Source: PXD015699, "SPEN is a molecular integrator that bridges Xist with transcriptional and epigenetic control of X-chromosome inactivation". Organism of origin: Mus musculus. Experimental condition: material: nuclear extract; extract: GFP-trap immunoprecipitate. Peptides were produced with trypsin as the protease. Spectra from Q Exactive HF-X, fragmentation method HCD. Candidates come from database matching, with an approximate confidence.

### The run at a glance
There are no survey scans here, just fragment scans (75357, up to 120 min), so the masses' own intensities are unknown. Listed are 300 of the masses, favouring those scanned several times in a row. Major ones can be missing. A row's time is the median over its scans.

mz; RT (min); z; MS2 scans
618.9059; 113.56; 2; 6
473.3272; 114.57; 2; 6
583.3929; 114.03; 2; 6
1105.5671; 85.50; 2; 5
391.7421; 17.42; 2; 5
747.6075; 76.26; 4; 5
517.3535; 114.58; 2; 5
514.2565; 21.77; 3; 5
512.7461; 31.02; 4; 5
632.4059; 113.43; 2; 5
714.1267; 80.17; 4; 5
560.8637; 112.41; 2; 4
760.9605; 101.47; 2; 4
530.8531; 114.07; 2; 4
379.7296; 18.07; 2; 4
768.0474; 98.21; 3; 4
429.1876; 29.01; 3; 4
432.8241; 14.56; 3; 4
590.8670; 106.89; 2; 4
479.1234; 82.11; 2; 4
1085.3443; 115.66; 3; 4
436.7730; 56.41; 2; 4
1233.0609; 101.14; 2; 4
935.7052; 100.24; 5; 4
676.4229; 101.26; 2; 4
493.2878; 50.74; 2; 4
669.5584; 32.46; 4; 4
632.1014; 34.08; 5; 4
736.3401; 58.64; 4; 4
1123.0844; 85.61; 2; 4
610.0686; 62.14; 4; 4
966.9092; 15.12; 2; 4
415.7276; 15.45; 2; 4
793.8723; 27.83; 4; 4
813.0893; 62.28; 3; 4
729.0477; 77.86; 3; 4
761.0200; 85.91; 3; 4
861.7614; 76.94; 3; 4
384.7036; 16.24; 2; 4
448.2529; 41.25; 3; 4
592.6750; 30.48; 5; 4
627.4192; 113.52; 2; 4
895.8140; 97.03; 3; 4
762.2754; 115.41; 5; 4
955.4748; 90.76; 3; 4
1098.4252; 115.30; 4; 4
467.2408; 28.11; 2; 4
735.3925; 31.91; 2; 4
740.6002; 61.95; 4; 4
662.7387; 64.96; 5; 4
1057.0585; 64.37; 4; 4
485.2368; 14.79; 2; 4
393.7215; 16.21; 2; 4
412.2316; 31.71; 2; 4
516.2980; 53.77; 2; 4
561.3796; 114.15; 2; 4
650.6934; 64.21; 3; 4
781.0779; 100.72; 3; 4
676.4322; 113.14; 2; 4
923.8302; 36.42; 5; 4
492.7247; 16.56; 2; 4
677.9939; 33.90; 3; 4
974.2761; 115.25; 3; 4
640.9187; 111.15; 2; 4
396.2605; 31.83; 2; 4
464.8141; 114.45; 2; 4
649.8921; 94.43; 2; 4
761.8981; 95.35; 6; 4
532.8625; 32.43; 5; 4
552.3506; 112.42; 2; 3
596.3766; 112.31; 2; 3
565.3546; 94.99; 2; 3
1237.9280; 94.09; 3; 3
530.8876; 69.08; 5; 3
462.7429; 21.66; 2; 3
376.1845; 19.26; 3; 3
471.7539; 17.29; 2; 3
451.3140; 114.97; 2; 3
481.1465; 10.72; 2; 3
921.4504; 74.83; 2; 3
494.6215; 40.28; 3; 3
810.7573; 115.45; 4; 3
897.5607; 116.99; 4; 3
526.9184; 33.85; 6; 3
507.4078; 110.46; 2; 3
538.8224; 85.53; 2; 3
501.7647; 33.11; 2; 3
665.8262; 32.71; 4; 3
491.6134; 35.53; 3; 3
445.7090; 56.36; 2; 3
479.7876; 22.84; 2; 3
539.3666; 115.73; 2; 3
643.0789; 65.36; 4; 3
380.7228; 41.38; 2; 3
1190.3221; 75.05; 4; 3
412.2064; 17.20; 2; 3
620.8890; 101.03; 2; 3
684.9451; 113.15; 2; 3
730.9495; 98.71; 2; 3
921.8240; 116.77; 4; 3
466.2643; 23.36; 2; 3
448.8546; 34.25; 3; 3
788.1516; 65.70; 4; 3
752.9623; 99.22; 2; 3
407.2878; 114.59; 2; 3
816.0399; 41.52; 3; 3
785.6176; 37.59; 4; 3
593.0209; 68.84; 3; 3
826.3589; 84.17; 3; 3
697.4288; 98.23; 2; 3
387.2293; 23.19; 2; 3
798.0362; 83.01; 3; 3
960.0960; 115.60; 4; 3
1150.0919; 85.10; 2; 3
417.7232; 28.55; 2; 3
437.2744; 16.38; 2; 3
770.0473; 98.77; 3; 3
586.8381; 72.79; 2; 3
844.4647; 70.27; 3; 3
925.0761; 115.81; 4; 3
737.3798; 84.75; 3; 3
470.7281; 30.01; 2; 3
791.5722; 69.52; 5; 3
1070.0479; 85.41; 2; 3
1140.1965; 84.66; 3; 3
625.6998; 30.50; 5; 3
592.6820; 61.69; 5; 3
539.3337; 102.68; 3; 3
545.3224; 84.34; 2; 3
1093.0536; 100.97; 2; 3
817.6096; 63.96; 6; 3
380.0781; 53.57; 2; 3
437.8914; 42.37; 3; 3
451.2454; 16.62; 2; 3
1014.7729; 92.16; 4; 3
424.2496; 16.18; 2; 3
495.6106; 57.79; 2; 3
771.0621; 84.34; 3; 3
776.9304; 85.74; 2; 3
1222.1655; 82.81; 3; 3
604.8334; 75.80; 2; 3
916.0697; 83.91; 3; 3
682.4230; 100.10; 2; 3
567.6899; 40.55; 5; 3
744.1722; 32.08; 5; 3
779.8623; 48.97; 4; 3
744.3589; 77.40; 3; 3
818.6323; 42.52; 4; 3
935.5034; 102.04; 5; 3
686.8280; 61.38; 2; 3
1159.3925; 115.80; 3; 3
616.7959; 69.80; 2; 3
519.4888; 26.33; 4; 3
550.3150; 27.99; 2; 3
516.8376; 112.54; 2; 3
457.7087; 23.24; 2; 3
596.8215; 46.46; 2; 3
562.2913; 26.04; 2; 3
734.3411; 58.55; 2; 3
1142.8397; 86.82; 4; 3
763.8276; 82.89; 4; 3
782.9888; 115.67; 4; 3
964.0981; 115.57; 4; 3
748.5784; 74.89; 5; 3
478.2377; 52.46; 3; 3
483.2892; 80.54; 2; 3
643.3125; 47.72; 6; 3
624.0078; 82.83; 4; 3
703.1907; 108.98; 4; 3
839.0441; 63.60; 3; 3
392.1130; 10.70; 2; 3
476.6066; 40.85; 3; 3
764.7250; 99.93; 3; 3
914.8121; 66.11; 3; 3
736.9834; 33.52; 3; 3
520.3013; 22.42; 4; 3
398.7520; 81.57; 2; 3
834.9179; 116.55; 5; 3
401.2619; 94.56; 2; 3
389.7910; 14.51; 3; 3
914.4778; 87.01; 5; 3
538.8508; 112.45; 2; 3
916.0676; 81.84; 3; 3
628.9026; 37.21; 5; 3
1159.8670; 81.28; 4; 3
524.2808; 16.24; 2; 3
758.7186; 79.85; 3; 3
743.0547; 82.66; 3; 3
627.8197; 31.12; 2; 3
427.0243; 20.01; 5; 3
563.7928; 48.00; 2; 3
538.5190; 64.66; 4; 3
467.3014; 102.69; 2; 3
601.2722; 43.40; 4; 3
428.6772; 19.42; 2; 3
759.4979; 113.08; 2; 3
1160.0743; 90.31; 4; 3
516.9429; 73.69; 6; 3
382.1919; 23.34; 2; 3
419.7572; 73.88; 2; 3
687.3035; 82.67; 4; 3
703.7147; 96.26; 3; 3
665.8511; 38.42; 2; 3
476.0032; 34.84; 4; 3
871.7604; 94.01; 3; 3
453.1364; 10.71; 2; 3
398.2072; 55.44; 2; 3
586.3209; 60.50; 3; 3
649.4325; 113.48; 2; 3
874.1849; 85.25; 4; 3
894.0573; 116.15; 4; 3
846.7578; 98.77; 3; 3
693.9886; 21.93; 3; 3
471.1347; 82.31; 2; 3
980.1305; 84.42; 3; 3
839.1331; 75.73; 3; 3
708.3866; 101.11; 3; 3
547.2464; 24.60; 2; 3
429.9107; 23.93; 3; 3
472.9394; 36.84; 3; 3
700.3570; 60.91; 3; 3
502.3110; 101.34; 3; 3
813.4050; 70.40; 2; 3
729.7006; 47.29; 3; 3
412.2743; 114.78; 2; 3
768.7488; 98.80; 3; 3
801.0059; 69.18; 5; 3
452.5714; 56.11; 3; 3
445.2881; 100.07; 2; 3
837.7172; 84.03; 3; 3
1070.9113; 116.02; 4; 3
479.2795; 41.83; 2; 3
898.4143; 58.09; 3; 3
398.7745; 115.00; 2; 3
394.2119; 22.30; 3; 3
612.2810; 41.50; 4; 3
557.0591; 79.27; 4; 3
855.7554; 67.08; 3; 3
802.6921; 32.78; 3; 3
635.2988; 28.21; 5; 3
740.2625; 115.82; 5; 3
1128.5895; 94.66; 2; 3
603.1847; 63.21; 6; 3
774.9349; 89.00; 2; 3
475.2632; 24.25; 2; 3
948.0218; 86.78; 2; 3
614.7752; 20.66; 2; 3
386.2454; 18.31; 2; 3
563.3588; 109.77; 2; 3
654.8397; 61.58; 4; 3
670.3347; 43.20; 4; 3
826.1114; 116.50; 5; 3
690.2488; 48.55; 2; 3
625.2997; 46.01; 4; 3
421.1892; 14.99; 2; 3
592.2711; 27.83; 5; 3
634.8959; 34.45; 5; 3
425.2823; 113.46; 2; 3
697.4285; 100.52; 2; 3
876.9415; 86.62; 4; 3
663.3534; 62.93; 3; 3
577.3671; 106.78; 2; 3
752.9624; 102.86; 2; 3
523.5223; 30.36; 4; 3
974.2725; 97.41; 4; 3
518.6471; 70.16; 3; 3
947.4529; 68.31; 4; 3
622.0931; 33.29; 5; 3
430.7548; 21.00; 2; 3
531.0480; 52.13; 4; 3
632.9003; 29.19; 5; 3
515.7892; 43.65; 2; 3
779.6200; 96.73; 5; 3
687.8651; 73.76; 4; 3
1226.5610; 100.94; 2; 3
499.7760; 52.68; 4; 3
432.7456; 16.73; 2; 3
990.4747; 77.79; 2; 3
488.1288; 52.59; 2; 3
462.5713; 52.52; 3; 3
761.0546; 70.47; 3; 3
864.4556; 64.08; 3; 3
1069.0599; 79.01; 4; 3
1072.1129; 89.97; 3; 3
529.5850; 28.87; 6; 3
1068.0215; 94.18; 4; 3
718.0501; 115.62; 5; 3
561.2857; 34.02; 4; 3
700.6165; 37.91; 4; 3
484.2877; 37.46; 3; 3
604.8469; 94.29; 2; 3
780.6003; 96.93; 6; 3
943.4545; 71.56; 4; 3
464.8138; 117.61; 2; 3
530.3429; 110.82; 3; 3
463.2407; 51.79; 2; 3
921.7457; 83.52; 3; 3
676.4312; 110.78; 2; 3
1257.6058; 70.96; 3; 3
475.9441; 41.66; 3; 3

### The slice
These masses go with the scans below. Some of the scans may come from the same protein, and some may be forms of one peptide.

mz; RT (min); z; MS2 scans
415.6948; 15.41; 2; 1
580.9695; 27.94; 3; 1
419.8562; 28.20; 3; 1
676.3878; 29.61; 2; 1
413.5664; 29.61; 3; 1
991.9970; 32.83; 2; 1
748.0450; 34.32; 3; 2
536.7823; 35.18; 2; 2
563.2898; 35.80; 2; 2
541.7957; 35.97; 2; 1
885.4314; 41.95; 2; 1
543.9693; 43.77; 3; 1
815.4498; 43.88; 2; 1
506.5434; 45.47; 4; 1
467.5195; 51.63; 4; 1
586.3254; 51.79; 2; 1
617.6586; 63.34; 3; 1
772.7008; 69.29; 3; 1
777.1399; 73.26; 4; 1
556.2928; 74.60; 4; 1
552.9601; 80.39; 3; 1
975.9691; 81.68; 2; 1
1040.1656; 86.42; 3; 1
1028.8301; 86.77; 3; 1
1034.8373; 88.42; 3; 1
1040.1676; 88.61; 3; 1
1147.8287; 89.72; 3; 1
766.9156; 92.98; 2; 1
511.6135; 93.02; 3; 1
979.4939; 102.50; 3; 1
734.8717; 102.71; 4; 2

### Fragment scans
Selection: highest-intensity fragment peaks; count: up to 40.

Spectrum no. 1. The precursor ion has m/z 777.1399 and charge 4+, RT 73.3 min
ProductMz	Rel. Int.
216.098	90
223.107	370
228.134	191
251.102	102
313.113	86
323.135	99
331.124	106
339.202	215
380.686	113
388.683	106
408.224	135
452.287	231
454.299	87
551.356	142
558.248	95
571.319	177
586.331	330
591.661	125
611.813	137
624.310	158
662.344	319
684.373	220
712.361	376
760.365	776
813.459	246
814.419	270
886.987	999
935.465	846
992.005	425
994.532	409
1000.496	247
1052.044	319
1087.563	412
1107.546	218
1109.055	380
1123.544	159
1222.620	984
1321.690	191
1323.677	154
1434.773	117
Best match: VRVTDNGLQRVEMENQIYAIPEDIM(ox)R, 90%
Fragment assignments: int(TDN-H2O) = 313.113; int(TDN) = 331.124; y(6)++ = 388.683; b(5) = 571.319; b(12)++ = 684.373; y(6)-CH4SO = 712.361; b(14)++ = 814.419; b(16)++ = 935.465; b(17)++ = 992.005; b(19)++ = 1109.055; y(9) = 1123.544
Apparently also in the isolation window: GVADSGAPIQLVPFNREEFVGK/3 at m/z 777.41, with b(3) = 228.134; b(7) = 558.248; y(10) = 1222.620; y(11) = 1321.690; y(12) = 1434.773

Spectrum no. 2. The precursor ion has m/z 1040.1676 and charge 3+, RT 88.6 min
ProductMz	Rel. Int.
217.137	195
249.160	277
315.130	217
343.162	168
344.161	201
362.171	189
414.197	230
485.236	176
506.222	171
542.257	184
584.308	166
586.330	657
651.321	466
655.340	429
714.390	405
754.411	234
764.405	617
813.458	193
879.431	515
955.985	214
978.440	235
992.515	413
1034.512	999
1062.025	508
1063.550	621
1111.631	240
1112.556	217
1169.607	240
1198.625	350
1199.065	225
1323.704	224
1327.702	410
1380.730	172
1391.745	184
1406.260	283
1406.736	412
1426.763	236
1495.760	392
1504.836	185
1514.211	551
Best match: M(ox)LPTYVCATPDGTEKGDFLALDLGGTNFR, 90%
Fragment assignments: int(DLGG) = 343.162; int(PTY-H2O) = 344.161; int(PTY) = 362.171; y(6) = 651.321; y(7) = 764.405; y(8) = 879.431; y(18)++ = 955.985; b(9)-H2O = 978.440; y(9) = 992.515; y(20)++ = 1062.025; y(10) = 1063.550; y(21)++ = 1112.556; y(12) = 1323.704; y(14) = 1495.760

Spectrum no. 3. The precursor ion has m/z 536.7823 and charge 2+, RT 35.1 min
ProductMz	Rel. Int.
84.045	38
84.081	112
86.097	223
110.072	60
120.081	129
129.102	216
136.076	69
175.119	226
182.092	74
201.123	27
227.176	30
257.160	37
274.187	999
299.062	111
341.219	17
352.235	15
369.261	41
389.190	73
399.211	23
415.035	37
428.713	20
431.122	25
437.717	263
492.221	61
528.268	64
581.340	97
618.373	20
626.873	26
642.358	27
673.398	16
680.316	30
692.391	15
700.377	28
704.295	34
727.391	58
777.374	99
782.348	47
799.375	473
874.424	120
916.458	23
Best match: RLVPDCDVR, 99%
Fragment assignments: imm(L/I) = 86.097; y(1) = 175.119; y(2)-NH3 = 257.160; y(2) = 274.187; b(3)-NH3 = 352.235; b(3) = 369.261; int(PDCD) = 431.122; y(4) = 492.221; parent-NH3++ = 528.268; b(5) = 581.340; b(7)-NH3 = 782.348; b(7) = 799.375; y(8) = 916.458

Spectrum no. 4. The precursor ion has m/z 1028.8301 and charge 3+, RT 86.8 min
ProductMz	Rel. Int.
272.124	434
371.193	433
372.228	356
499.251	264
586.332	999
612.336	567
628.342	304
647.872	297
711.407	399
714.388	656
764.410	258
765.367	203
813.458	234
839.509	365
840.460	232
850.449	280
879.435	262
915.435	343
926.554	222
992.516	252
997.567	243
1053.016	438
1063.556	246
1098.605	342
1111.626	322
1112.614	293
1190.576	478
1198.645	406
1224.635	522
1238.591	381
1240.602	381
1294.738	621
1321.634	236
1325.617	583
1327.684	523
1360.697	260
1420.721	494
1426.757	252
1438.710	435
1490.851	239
Best match: MLPTYVCATPDGTEKGD(-h2o)FLALDLGGTNFR, 20% / MLPTYVCATPDGTE(-h2o)KGDFLALDLGGTNFR, 5% / MLPTYVCATPD(-h2o)GTEKGDFLALDLGGTNFR, 5% / MLPTYVCATPDGT(-h2o)EKGDFLALDLGGTNFR, 5%
Fragment assignments under the best match: y(7) = 764.410; y(8) = 879.435; y(9) = 992.516; y(20)++ = 1053.016; y(10) = 1063.556; y(23)++ = 1190.576; y(25)++ = 1321.634; y(13) = 1420.721

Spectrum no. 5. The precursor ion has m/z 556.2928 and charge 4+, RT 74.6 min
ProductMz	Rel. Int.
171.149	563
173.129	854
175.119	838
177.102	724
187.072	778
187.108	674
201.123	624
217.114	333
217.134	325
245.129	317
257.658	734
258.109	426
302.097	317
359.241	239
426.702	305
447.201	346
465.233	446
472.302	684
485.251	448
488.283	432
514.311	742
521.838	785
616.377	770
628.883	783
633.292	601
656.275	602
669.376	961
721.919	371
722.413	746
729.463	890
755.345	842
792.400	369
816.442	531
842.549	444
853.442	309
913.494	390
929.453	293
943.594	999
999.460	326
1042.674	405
Best match: GFKASGCEGEDVVTLLKEAIR, 99%
Fragment assignments: y(1) = 175.119; a(2) = 177.102; int(GED) = 302.097; y(3) = 359.241; y(8)++ = 472.302; y(4) = 488.283; y(9)++ = 521.838; y(5) = 616.377; y(11)++ = 628.883; y(13)++ = 721.919; y(6) = 729.463; y(7) = 842.549; y(8) = 943.594; y(9) = 1042.674

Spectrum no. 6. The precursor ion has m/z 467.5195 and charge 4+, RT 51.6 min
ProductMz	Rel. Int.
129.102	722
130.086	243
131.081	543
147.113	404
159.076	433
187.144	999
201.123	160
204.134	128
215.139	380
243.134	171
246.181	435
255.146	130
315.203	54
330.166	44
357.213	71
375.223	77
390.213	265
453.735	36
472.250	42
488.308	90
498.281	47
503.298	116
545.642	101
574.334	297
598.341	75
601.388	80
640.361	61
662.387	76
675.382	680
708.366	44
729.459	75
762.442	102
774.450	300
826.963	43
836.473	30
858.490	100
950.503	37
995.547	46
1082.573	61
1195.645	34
Best match: TLESLKLSHEQLLEVK, 99%
Fragment assignments: y(1)-H2O = 129.102; y(1)-NH3 = 130.086; y(1) = 147.113; a(2) = 187.144; int(SL) = 201.123; b(2) = 215.139; int(LE) = 243.134; y(2) = 246.181; int(LES) = 330.166; y(3)-H2O = 357.213; y(3) = 375.223; y(4) = 488.308; y(8)++ = 498.281; y(10)++ = 598.341; y(5) = 601.388; y(11)++ = 662.387; y(6) = 729.459; y(13)++ = 762.442; y(14)++ = 826.963; y(7) = 858.490; y(8) = 995.547; y(9) = 1082.573; y(10) = 1195.645

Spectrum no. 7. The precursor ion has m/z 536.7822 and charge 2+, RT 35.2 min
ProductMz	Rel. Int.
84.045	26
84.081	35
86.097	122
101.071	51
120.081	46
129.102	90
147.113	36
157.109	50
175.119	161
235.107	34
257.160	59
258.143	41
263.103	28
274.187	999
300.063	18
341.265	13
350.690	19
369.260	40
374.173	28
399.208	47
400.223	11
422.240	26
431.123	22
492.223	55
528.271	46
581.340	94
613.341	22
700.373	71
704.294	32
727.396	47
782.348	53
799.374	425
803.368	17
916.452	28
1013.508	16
The same precursor as scan 3 and at about the same time. The peaks in common include that scan's b(3), b(5), b(7), y(1), y(2), y(4) and y(8).
Best match: RLVPDCDVR, 99%
Fragment assignments: imm(L/I) = 86.097; y(1)-H2O = 157.109; y(1) = 175.119; y(2)-NH3 = 257.160; y(2) = 274.187; a(3) = 341.265; b(3) = 369.260; int(PDCD) = 431.123; y(4) = 492.223; parent-NH3++ = 528.271; b(5) = 581.340; b(7)-NH3 = 782.348; b(7) = 799.374; y(7) = 803.368; y(8) = 916.452

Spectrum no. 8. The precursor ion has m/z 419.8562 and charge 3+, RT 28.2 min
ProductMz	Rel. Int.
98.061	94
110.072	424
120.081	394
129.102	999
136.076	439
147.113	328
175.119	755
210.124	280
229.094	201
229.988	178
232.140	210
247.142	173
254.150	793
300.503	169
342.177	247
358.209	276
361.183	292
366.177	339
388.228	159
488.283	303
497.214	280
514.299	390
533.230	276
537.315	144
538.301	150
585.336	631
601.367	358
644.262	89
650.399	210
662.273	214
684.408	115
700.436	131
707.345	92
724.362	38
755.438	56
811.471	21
Best match: HIDMVEGDEGR, 99%
Fragment assignments: imm(H) = 110.072; y(1) = 175.119; y(2) = 232.140; y(3) = 361.183; b(3) = 366.177; b(4) = 497.214; y(5) = 533.230; y(6)-H2O = 644.262; y(6) = 662.273

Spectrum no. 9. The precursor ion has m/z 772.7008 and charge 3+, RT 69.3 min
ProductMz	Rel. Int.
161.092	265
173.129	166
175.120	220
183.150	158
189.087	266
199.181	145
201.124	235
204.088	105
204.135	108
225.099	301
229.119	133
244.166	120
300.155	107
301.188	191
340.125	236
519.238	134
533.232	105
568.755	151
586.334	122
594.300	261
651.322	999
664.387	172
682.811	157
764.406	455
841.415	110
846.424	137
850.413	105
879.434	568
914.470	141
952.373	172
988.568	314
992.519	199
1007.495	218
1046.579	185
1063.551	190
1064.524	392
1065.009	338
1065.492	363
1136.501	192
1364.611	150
Best match: STPDGTE(-h2o)HGEFLALDLGGTNFR, 10% / STPDGTEHGE(-h2o)FLALDLGGTNFR, 10% / STPD(-h2o)GTEHGEFLALDLGGTNFR, 10% / STPDGT(-h2o)EHGEFLALDLGGTNFR, 5%
Fragment assignments under the best match: a(2) = 161.092; y(1) = 175.120; b(2) = 189.087; int(LD-CO) = 201.124; int(LD) = 229.119; int(ALD) = 300.155; y(5) = 594.300; y(6) = 651.322; y(7) = 764.406; y(8) = 879.434; y(9) = 992.519; y(10) = 1063.551

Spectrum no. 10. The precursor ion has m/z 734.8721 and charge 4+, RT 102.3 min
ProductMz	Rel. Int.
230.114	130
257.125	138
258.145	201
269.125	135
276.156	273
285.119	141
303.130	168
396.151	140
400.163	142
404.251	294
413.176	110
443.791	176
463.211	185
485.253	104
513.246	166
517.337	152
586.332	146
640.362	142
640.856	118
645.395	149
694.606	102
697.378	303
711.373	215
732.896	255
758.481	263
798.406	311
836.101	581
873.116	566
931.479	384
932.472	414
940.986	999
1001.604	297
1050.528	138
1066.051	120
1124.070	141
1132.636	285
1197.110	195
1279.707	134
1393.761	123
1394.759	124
Best match: GSGTQLFDHIAECLANFMDKLQIKEK, 99%
Fragment assignments: int(TQ) = 230.114; y(2)-H2O = 258.145; y(2) = 276.156; b(4)-H2O = 285.119; b(4) = 303.130; int(FDH) = 400.163; y(3) = 404.251; b(5)-H2O = 413.176; y(7)++ = 443.791; b(9)-H2O++ = 463.211; int(LFDH) = 513.246; y(4) = 517.337; y(10)++ = 640.362; y(5) = 645.395; y(11)++ = 697.378; y(12)++ = 732.896; y(6) = 758.481; y(20)+++ = 798.406; y(21)+++ = 836.101; y(24)+++ = 931.479; y(16)-NH3++ = 932.472; y(16)++ = 940.986; y(8) = 1001.604; y(18)++ = 1066.051; y(9) = 1132.636; y(20)++ = 1197.110; y(10) = 1279.707; y(11) = 1393.761; y(11) M+1 = 1394.759

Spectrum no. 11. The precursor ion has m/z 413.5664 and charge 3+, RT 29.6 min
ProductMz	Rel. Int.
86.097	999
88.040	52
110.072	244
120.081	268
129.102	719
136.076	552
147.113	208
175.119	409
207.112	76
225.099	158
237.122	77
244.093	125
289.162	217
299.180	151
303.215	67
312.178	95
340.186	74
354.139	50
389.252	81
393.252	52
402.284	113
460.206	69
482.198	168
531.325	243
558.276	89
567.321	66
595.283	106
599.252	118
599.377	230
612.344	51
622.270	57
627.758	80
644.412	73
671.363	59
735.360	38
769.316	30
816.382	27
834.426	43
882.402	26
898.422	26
Best match: SHEQLLEVKR, 99%
Fragment assignments: imm(L/I) = 86.097; imm(H) = 110.072; y(1) = 175.119; b(2) = 225.099; y(2) = 303.215; b(3) = 354.139; y(3) = 402.284; b(4) = 482.198; y(4) = 531.325; y(9)-H2O++ = 567.321; b(5) = 595.283; y(5) = 644.412

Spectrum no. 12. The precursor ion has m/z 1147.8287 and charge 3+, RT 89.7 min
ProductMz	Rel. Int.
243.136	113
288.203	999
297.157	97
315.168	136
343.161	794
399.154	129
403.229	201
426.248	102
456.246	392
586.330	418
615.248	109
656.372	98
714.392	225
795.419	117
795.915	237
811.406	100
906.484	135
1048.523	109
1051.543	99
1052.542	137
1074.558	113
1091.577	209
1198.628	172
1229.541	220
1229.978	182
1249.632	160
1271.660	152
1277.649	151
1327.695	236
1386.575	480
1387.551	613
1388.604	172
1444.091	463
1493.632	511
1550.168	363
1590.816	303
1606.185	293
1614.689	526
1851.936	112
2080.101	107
Best match: NVELVDGE(-h2o)EGRMCVNM(ox)EWGAFGDNGCLDDLR, 10% / NVELVDGEEGRM(ox)CVNME(-h2o)WGAFGDNGCLDDLR, 5% / NVELVDGE(-h2o)EGRM(ox)CVNMEWGAFGDNGCLDDLR, 5% / NVELVDGEE(-h2o)GRM(ox)CVNMEWGAFGDNGCLDDLR, 5%
Fragment assignments under the best match: int(EL) = 243.136; y(2) = 288.203; a(3) = 315.168; b(3) = 343.161; y(3) = 403.229; b(4) = 456.246; y(25)++ = 1386.575; y(26)++ = 1444.091; y(27)++ = 1493.632; y(28)++ = 1550.168; y(29)-NH3++ = 1606.185; y(29)++ = 1614.689

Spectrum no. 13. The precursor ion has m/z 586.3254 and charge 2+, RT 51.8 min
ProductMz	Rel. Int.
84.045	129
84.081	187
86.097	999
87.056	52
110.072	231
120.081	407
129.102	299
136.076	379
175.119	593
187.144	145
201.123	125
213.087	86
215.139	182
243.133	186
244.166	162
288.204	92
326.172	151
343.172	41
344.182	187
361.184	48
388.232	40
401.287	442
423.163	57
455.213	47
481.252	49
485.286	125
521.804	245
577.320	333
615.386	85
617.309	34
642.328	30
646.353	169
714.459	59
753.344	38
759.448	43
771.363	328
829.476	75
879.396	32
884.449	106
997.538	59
Best match: EGRDVVDLIR, 99%
Fragment assignments: imm(E-H2O) = 84.045; imm(L/I) = 86.097; y(1) = 175.119; y(2) = 288.204; b(3) = 343.172; y(3) = 401.287; y(9)++ = 521.804; parent-H2O++ = 577.320; y(5) = 615.386; y(6) = 714.459; b(7) = 771.363; y(7) = 829.476; b(8) = 884.449; b(9) = 997.538

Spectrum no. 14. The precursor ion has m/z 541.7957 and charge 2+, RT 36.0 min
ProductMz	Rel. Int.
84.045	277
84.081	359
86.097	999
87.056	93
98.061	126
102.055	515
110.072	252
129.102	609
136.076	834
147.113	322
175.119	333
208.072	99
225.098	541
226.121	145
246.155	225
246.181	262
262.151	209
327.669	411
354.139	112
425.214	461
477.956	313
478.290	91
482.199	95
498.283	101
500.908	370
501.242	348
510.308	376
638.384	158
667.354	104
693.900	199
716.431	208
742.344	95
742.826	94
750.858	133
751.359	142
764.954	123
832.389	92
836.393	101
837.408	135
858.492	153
Compared with scan 11, the neutral mass is about 156.10 Da lighter. The peaks in common include scan 11's b(2), b(3) and b(4). Moved by the same mass: scan 11's y(2) to 147.113 (y(1) here), y(3) to 246.181 (y(2) here).
Best match: SHEQLLEVK, 99%
Fragment assignments: imm(E-H2O) = 84.045; imm(K-NH3) = 84.081; imm(L/I) = 86.097; imm(E) = 102.055; imm(H) = 110.072; y(1)-H2O = 129.102; y(1) = 147.113; b(2) = 225.098; y(2) = 246.181; b(3) = 354.139; b(4) = 482.199; y(8)++ = 498.283; b(7) = 837.408; y(7) = 858.492

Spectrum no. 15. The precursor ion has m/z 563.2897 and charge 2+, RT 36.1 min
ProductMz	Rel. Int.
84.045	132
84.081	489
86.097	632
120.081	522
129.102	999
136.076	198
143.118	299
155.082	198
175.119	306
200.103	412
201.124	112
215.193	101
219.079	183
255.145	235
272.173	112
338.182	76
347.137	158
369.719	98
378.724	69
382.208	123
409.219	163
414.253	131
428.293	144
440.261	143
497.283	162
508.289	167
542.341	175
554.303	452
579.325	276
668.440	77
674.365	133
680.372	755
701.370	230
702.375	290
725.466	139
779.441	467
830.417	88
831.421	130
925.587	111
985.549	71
Best match: GAAM(ox)VTAVAYR, 99%
Fragment assignments: imm(Y) = 136.076; y(1) = 175.119; b(3) = 200.103; y(2) = 338.182; b(4) = 347.137; b(5)-CH4SO = 382.208; y(3) = 409.219; y(4) = 508.289; y(5) = 579.325; y(6) = 680.372; y(7) = 779.441
Apparently also in the isolation window: LIRDKEVEFGGPAPR/3 at m/z 561.98, with y(2) = 272.173; y(4) = 440.261; y(5) = 497.283; y(6) = 554.303; y(7) = 701.370; y(8) = 830.417

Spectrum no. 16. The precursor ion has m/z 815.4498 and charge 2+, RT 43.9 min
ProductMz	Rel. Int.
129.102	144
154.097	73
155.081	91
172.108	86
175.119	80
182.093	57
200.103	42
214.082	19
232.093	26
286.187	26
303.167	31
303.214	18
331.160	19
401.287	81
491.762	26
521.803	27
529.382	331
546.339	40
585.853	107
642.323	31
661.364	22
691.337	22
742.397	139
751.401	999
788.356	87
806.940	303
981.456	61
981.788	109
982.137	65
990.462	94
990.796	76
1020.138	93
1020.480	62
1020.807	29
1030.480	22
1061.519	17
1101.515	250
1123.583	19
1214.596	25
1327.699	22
Best match: SSGVEGRDVVDLIRK, 99%
Fragment assignments: y(1)-H2O = 129.102; b(3)-H2O = 214.082; b(3) = 232.093; y(2)-NH3 = 286.187; a(4) = 303.167; y(2) = 303.214; b(4) = 331.160; y(4) = 529.382; y(10)++ = 585.853; b(14)++ = 742.397; b(8) = 788.356; parent-NH3++ = 806.940; b(11) = 1101.515; b(12) = 1214.596; b(13) = 1327.699

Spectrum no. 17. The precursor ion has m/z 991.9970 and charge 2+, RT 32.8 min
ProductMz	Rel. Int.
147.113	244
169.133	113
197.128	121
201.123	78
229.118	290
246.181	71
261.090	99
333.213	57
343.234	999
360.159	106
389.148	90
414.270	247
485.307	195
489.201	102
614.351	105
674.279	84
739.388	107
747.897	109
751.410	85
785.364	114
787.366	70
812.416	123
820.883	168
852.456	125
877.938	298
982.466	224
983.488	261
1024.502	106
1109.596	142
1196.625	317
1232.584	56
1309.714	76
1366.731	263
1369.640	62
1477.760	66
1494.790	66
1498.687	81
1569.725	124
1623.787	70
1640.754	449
Best match: VEMEQGLSKETHEAAPVK, 99%
Fragment assignments: y(1) = 147.113; int(PV-CO) = 169.133; int(PV) = 197.128; a(2) = 201.123; b(2) = 229.118; y(2) = 246.181; int(EM) = 261.090; y(3) = 343.234; b(3) = 360.159; int(MEQ) = 389.148; y(4) = 414.270; y(5) = 485.307; b(4) = 489.201; y(6) = 614.351; b(6) = 674.279; y(14)-NH3++ = 739.388; y(14)++ = 747.897; y(7) = 751.410; b(14)++ = 785.364; b(7) = 787.366; y(15)++ = 812.416; b(15)++ = 820.883; y(8) = 852.456; y(16)++ = 877.938; parent-NH3++ = 983.488; y(10) = 1109.596; y(11) = 1196.625; b(11) = 1232.584; y(12) = 1309.714; y(13) = 1366.731; b(12) = 1369.640; y(14)-NH3 = 1477.760; y(14) = 1494.790; b(13) = 1498.687; b(14) = 1569.725; b(15) = 1640.754

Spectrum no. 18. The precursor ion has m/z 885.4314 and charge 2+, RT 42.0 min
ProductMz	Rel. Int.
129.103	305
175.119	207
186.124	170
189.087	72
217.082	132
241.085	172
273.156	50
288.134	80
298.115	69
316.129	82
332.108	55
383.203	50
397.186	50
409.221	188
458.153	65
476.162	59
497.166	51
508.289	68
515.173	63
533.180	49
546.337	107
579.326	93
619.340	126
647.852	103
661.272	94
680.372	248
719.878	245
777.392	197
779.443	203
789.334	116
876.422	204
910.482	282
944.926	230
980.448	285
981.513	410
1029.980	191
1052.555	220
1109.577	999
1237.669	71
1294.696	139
Against scan 15, the neutral mass is about 644.28 Da heavier. Shared peaks include scan 15's y(1), y(3), y(4), y(5), y(6) and y(7).
Best match: SEDGSGKGAAMVTAVAYR, 99%
Fragment assignments: y(1) = 175.119; int(GK) = 186.124; a(2) = 189.087; b(2) = 217.082; int(SGK) = 273.156; b(3) = 332.108; y(3) = 409.221; b(5)-H2O = 458.153; b(5) = 476.162; y(4) = 508.289; b(6)-H2O = 515.173; b(6) = 533.180; y(5) = 579.326; y(12)++ = 619.340; y(13)++ = 647.852; b(7) = 661.272; y(6) = 680.372; y(15)++ = 719.878; y(16)++ = 777.392; y(7) = 779.443; b(9) = 789.334; parent-H2O++ = 876.422; y(8) = 910.482; y(9) = 981.513; y(10) = 1052.555; y(11) = 1109.577; y(12) = 1237.669; y(13) = 1294.696

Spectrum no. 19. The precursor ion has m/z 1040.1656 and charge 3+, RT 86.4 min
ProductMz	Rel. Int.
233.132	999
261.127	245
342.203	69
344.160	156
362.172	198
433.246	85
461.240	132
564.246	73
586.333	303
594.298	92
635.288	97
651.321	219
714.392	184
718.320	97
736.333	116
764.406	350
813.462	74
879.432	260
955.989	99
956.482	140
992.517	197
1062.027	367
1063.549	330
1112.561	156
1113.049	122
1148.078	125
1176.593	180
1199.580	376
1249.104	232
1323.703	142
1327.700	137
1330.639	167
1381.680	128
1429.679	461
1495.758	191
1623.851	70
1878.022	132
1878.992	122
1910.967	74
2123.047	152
Same precursor as scan 2, but 2 min earlier. The peaks in common include that scan's y(8), y(9), y(10), y(12), y(14), y(18)++, y(20)++ and y(21)++.
Best match: M(ox)LPTYVCATPDGTEKGDFLALDLGGTNFR, 98%
Fragment assignments: a(2) = 233.132; b(2) = 261.127; int(LDL) = 342.203; int(PTY-H2O) = 344.160; int(PTY) = 362.172; int(PTYV) = 461.240; int(PTYVC) = 564.246; y(5) = 594.298; int(PTYVCA) = 635.288; y(6) = 651.321; y(7) = 764.406; y(8) = 879.432; y(18)++ = 955.989; y(9) = 992.517; y(20)++ = 1062.027; y(10) = 1063.549; y(21)++ = 1112.561; y(22)++ = 1148.078; y(23)++ = 1199.580; y(24)++ = 1249.104; y(12) = 1323.703; y(25)++ = 1330.639; y(27)++ = 1429.679; y(14) = 1495.758; y(15) = 1623.851; y(18) = 1910.967; y(20) = 2123.047

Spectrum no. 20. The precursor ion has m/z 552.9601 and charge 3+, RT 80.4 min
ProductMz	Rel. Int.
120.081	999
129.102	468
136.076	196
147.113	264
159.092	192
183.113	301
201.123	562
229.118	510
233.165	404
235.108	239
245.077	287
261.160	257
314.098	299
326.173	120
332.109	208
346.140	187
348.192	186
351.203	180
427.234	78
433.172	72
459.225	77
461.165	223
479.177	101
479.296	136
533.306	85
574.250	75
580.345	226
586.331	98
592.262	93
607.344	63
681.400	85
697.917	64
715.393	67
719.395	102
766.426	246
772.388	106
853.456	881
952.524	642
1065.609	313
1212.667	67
Best match: LDESFLVSWTKGFK, 99%
Fragment assignments: imm(F) = 120.081; y(1)-H2O = 129.102; y(1) = 147.113; imm(W) = 159.092; a(2) = 201.123; b(2) = 229.118; int(FL-CO) = 233.165; int(SF) = 235.108; int(DE) = 245.077; int(FL) = 261.160; int(DES-H2O) = 314.098; int(DES) = 332.109; int(SFL) = 348.192; y(3) = 351.203; y(7)++ = 427.234; int(DESF) = 479.177; y(4) = 479.296; y(9)++ = 533.306; b(5)-H2O = 574.250; y(5) = 580.345; b(5) = 592.262; y(6) = 766.426; y(13)++ = 772.388; y(7) = 853.456; y(8) = 952.524; y(9) = 1065.609; y(10) = 1212.667

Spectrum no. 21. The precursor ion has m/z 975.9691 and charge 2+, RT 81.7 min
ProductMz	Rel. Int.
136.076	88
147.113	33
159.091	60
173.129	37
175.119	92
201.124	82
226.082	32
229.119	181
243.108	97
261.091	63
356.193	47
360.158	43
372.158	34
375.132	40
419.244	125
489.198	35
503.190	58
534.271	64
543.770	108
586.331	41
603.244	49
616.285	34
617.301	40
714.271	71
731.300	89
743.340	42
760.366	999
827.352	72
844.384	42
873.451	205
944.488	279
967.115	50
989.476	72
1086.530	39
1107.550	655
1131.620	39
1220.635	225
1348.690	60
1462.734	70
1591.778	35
Best match: VEMENQIYAIPEDIMR, 99%
Fragment assignments: imm(Y) = 136.076; y(1) = 175.119; a(2) = 201.124; b(2) = 229.119; int(NQ) = 243.108; int(EM) = 261.091; int(NQI) = 356.193; b(3) = 360.158; int(MEN) = 375.132; y(3) = 419.244; b(4) = 489.198; int(MENQ) = 503.190; y(4) = 534.271; b(5) = 603.244; b(6)-NH3 = 714.271; b(6) = 731.300; y(6)-NH3 = 743.340; y(6) = 760.366; b(7) = 844.384; y(7) = 873.451; y(8) = 944.488; y(9) = 1107.550; y(10) = 1220.635; y(11) = 1348.690; y(12) = 1462.734; y(13) = 1591.778

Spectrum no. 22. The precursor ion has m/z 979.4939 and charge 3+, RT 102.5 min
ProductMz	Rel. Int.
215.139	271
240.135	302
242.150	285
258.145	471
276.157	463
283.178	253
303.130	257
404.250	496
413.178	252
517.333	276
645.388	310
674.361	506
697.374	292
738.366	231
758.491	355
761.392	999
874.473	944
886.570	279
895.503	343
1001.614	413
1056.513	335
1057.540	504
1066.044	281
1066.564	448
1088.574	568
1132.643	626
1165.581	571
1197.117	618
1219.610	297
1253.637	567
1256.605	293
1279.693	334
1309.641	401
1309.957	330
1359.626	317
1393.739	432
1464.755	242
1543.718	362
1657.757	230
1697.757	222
The same neutral mass as scan 10, at another charge and at about the same time. Recurring here: that scan's y(6), y(8), y(9), y(10), y(11), y(11)++, y(18)++ and y(20)++.
Best match: GSGTQLFDHIAECLANFMDKLQIKEK, 99%
Fragment assignments: int(QL) = 242.150; y(2)-H2O = 258.145; y(2) = 276.157; b(4) = 303.130; y(3) = 404.250; b(5)-H2O = 413.178; y(4) = 517.333; y(5) = 645.388; y(11)++ = 697.374; y(6) = 758.491; y(7) = 886.570; y(8) = 1001.614; b(10) = 1056.513; y(18)-NH3++ = 1057.540; y(18)++ = 1066.044; y(9) = 1132.643; y(20)++ = 1197.117; y(21)++ = 1253.637; b(12) = 1256.605; y(10) = 1279.693; b(13) = 1359.626; y(11) = 1393.739; b(15) = 1543.718; b(16) = 1657.757

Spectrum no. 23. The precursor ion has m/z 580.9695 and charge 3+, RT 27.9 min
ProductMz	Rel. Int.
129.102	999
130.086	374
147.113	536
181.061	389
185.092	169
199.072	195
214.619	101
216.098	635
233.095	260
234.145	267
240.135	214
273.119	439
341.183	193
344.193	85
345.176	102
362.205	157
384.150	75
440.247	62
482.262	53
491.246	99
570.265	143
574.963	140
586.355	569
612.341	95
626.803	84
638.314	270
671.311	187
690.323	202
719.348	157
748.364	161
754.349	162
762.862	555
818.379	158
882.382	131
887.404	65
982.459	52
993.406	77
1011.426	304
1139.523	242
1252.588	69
Best match: EMEKGLGATTHPTAAVK, 90%
Fragment assignments: y(1)-H2O = 129.102; y(1)-NH3 = 130.086; y(1) = 147.113; a(2) = 233.095; int(PTAA) = 341.183; int(PTAAV) = 440.247; parent-H2O+++ = 574.963; y(6) = 586.355; y(13)++ = 612.341; b(12)++ = 626.803; b(6)-NH3 = 671.311; b(15)++ = 748.364; b(12) = 1252.588
Apparently also in the isolation window: SQSGQIKEEDFEQSK/3 at m/z 580.61, with b(2) = 216.098; y(2) = 234.145; y(3) = 362.205; y(4) = 491.246; y(5) = 638.314; y(7) = 882.382; y(8) = 1011.426; y(9) = 1139.523

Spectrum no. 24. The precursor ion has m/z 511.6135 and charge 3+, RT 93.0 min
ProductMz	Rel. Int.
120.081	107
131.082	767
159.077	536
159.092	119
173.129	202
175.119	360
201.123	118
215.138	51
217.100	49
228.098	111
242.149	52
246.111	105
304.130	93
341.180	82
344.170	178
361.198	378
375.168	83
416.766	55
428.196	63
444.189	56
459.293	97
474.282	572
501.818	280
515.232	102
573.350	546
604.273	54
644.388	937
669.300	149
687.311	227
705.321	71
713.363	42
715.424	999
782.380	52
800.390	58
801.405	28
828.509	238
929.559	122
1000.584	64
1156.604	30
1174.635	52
Best match: SASLCAATLAAVLWR, 99%
Fragment assignments: a(2) = 131.082; b(2) = 159.077; imm(W) = 159.092; int(SL-CO) = 173.129; y(1) = 175.119; int(SL) = 201.123; int(TL) = 215.138; int(LC) = 217.100; b(3)-H2O = 228.098; int(AAV) = 242.149; b(3) = 246.111; int(SLC) = 304.130; b(4)-H2O = 341.180; y(2)-NH3 = 344.170; y(2) = 361.198; int(ASLC) = 375.168; b(5)-H2O = 444.189; y(3) = 474.282; b(6)-H2O = 515.232; y(4) = 573.350; b(7) = 604.273; y(5) = 644.388; b(8)-H2O = 687.311; b(8) = 705.321; y(6) = 715.424; b(9)-H2O = 800.390; y(7) = 828.509; y(8) = 929.559; y(9) = 1000.584; y(11) = 1174.635

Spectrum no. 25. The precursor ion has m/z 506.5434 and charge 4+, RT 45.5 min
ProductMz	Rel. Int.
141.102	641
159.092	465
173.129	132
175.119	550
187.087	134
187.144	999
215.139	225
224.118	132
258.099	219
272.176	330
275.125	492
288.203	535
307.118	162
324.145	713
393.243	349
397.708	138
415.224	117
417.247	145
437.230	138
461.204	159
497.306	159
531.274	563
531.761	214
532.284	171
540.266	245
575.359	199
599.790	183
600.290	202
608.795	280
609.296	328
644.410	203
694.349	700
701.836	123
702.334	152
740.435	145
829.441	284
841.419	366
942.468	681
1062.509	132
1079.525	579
Against scan 6, the neutral mass is about 156.10 Da heavier. The peaks in common include that scan's b(2). Moved by the same mass, divided by the ion's charge: that scan's y(4) to 644.410 (y(5) here), y(11)++ to 740.435 (y(12)++ here).
Best match: TLESLKLSHEQLLEVKR, 90%
Fragment assignments: y(1) = 175.119; a(2) = 187.144; b(2) = 215.139; b(7)++ = 393.243; y(5) = 644.410; y(12)++ = 740.435

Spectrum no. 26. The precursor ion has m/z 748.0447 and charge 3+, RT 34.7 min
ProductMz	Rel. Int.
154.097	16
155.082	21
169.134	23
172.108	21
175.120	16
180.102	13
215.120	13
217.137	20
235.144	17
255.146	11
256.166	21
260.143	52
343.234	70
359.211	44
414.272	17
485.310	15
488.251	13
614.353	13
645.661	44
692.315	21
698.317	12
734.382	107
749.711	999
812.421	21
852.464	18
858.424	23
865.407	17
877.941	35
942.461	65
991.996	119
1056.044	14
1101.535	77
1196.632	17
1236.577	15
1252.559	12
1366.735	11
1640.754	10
Relative to scan 17, this peptide measures about 259.13 Da heavier. Shared peaks include that scan's y(4), y(5), y(6), y(8), y(11), y(13), y(15)++ and y(16)++. Shifted by that mass: that scan's b(2) to 488.251 (b(4) here).
Best match: MKVEMEQGLSKETHEAAPVK, 99%
Fragment assignments: b(2) = 260.143; y(3) = 343.234; b(3) = 359.211; y(4) = 414.272; y(5) = 485.310; b(4) = 488.251; y(6) = 614.353; y(7)-NH3 = 734.382; y(15)++ = 812.421; y(8) = 852.464; y(16)++ = 877.941; y(17)++ = 942.461; y(18)++ = 991.996; y(19)++ = 1056.044; y(11) = 1196.632; y(13) = 1366.735

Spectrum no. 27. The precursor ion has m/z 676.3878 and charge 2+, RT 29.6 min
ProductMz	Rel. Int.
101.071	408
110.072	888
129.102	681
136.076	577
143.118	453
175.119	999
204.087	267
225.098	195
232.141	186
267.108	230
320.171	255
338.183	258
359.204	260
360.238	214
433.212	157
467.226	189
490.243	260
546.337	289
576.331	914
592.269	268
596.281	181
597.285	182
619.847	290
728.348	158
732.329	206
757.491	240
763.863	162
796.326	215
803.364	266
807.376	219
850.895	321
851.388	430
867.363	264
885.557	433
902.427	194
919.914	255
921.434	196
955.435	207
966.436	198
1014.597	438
Relative to scan 11, the neutral mass is about 113.08 Da heavier. Shared peaks include scan 11's y(1). Moved by the same mass: that scan's b(2) to 338.183 (b(3) here), b(3) to 467.226 (b(4) here), y(5) to 757.491 (y(6) here).
Best match: LSHEQLLEVKR, 99%
Fragment assignments: imm(Q) = 101.071; imm(H) = 110.072; y(1) = 175.119; b(3)-H2O = 320.171; b(3) = 338.183; b(4) = 467.226; y(9)++ = 576.331; y(10)++ = 619.847; y(6) = 757.491; y(7) = 885.557; y(8) = 1014.597

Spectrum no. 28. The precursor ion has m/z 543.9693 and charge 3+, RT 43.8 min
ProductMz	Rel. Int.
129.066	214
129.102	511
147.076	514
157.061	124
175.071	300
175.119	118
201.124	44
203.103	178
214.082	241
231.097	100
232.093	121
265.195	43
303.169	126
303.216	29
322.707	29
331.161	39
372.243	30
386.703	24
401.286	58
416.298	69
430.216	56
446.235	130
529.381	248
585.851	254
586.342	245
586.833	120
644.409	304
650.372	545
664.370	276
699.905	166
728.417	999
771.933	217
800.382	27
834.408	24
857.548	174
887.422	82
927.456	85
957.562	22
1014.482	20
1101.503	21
The same neutral mass as scan 16, at another charge and at about the same time. Recurring here: that scan's b(3), b(4), y(2), y(4) and y(10)++.
Best match: SSGVEGRDVVDLIRK, 99%
Fragment assignments: y(1)-H2O = 129.102; a(2) = 147.076; b(2)-H2O = 157.061; b(2) = 175.071; b(3)-H2O = 214.082; b(3) = 232.093; y(4)++ = 265.195; y(2) = 303.216; y(5)++ = 322.707; b(4) = 331.161; y(6)++ = 372.243; y(3) = 416.298; y(4) = 529.381; y(10)++ = 585.851; y(5) = 644.409; y(11)++ = 650.372; y(12)++ = 699.905; y(13)++ = 728.417; y(14)++ = 771.933; b(9) = 887.422

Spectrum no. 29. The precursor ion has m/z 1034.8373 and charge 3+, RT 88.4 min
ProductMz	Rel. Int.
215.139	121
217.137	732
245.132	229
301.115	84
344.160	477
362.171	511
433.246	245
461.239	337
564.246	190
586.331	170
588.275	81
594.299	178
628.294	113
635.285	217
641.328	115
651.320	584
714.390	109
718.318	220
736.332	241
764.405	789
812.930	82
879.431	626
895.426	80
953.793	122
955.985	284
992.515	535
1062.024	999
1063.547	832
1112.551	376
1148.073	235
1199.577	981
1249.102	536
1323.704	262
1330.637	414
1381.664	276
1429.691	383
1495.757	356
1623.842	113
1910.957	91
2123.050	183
Compared with scan 19, this peptide measures about 15.98 Da lighter. The peaks in common include that scan's y(18)++, y(20), y(20)++, y(22)++, y(23)++, y(24)++, y(25)++ and y(27)++.
Best match: MLPTYVCATPDGTEKGDFLALDLGGTNFR, 99%
Fragment assignments: a(2) = 217.137; b(2) = 245.132; int(PTY-H2O) = 344.160; int(PTY) = 362.171; int(PTYV) = 461.239; int(PTYVC) = 564.246; y(5) = 594.299; int(PDGTEK) = 628.294; int(PTYVCA) = 635.285; y(6) = 651.320; y(7) = 764.405; y(8) = 879.431; y(18)++ = 955.985; y(9) = 992.515; y(20)++ = 1062.024; y(10) = 1063.547; y(22)++ = 1148.073; y(23)++ = 1199.577; y(24)++ = 1249.102; y(12) = 1323.704; y(25)++ = 1330.637; y(27)++ = 1429.691; y(14) = 1495.757; y(15) = 1623.842; y(18) = 1910.957; y(20) = 2123.050

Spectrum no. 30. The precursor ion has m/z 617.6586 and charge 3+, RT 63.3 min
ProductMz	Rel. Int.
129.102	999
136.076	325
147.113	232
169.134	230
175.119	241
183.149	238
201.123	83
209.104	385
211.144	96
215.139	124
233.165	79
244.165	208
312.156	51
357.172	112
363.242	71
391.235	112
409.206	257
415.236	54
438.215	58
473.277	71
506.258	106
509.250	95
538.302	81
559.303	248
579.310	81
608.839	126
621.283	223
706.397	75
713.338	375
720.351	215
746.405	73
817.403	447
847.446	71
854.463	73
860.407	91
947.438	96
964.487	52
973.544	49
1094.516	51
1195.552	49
Best match: KLPLGFTFSFPCHQTK, 90%
Fragment assignments: y(1)-H2O = 129.102; y(1) = 147.113; y(6)++ = 357.172; y(6) = 713.338; y(7) = 860.407; y(8) = 947.438; b(9)-H2O = 973.544; y(9) = 1094.516; y(10) = 1195.552

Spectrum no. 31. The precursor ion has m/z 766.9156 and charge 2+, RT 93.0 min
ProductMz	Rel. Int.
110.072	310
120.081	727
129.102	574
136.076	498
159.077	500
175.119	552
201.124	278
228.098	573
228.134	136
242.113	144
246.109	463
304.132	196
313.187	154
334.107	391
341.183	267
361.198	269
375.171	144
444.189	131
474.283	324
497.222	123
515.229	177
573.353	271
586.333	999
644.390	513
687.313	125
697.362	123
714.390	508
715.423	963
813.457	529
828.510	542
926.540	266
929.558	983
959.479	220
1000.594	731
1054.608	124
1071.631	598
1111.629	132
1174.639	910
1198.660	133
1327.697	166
Same neutral mass as scan 24, in a different charge state and at about the same time. Recurring here: scan 24's y(3), y(4), y(5), y(6), y(7), y(8), y(9) and y(11).
Best match: SASLCAATLAAVLWR, 99%
Fragment assignments: b(2) = 159.077; y(1) = 175.119; int(SL) = 201.124; b(3)-H2O = 228.098; b(3) = 246.109; int(SLC) = 304.132; b(4)-H2O = 341.183; y(2) = 361.198; int(ASLC) = 375.171; b(5)-H2O = 444.189; y(3) = 474.283; b(6)-H2O = 515.229; y(4) = 573.353; y(5) = 644.390; b(8)-H2O = 687.313; y(14)-H2O++ = 714.390; y(6) = 715.423; y(7) = 828.510; y(8) = 929.558; y(9) = 1000.594; y(10)-NH3 = 1054.608; y(10) = 1071.631; y(11) = 1174.639

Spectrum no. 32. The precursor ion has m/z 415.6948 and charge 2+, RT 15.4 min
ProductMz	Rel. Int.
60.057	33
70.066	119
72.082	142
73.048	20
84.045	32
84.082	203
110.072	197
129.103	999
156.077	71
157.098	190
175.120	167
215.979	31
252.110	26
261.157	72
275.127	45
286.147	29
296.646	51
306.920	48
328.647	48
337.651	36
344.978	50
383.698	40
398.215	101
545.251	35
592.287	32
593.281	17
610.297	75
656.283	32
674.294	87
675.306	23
Best match: GVEM(ox)HNK, 99%
Fragment assignments: imm(V) = 72.082; imm(E-H2O) = 84.045; imm(K-NH3) = 84.082; imm(H) = 110.072; a(2) = 129.103; b(2) = 157.098; int(HN) = 252.110; y(2) = 261.157; y(5)-H2O++ = 328.647; y(5)++ = 337.651; parent-CH4SO++ = 383.698; y(3) = 398.215; y(4) = 545.251; y(5)-CH4SO = 610.297; y(5)-H2O = 656.283; y(5) = 674.294

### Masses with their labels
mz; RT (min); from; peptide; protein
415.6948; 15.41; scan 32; GVEM(ox)HNK; Hk2
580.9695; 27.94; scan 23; EMEKGLGATTHPTAAVK; Hk2
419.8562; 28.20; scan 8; HIDMVEGDEGR; Hk2
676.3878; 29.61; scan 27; LSHEQLLEVKR; Hk2
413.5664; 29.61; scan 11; SHEQLLEVKR; Hk2
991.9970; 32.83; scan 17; VEMEQGLSKETHEAAPVK; Hk2
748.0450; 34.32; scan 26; MKVEMEQGLSKETHEAAPVK; Hk2
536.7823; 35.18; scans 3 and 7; RLVPDCDVR; Hk2
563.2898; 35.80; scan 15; GAAM(ox)VTAVAYR; Hk2 (or a close relative)
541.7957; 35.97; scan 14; SHEQLLEVK; Hk2
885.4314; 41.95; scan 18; SEDGSGKGAAMVTAVAYR; Hk2
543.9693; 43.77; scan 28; SSGVEGRDVVDLIRK; Hk2
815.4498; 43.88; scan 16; SSGVEGRDVVDLIRK; Hk2
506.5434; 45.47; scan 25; TLESLKLSHEQLLEVKR; Hk2
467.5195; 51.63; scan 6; TLESLKLSHEQLLEVK; Hk2
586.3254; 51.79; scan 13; EGRDVVDLIR; Hk2
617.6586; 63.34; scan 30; KLPLGFTFSFPCHQTK; Hk2
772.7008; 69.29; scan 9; STPDGTE(-h2o)HGEFLALDLGGTNFR (only a guess); Hk2, if the peptide is right
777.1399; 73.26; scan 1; VRVTDNGLQRVEMENQIYAIPEDIM(ox)R; Hk2
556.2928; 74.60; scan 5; GFKASGCEGEDVVTLLKEAIR; Hk2
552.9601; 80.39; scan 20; LDESFLVSWTKGFK; Hk2
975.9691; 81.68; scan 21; VEMENQIYAIPEDIMR; Hk2
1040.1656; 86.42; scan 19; M(ox)LPTYVCATPDGTEKGDFLALDLGGTNFR; Hk2
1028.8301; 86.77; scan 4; MLPTYVCATPDGTEKGD(-h2o)FLALDLGGTNFR (only a guess); Hk2, if the peptide is right
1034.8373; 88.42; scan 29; MLPTYVCATPDGTEKGDFLALDLGGTNFR; Hk2
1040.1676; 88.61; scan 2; M(ox)LPTYVCATPDGTEKGDFLALDLGGTNFR; Hk2
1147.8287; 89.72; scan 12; NVELVDGE(-h2o)EGRMCVNM(ox)EWGAFGDNGCLDDLR (only a guess); Hk2, if the peptide is right
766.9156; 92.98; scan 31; SASLCAATLAAVLWR; Hk2
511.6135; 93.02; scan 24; SASLCAATLAAVLWR; Hk2
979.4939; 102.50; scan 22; GSGTQLFDHIAECLANFMDKLQIKEK; Hk2
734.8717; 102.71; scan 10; GSGTQLFDHIAECLANFMDKLQIKEK; Hk2

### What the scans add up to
- Scans 1, 2, 3, 5, 6, 7, 8, 10, 11, 13, 14, 15, 16, 17, 18, 19, 20, 21, 22, 23, 24, 25, 26, 27, 28, 29, 30, 31 and 32: 23 peptides of Hexokinase-2 (Hk2, O08528). These scans cover residues 46-62, 95-191, 244-254, 382-396, 433-441, 445-462, 473-489, 491-539, 552-558 and 622-642 of its 917 residues. 1 of the peptides could also come from a close relative. Scans 4, 9 and 12 may belong here too.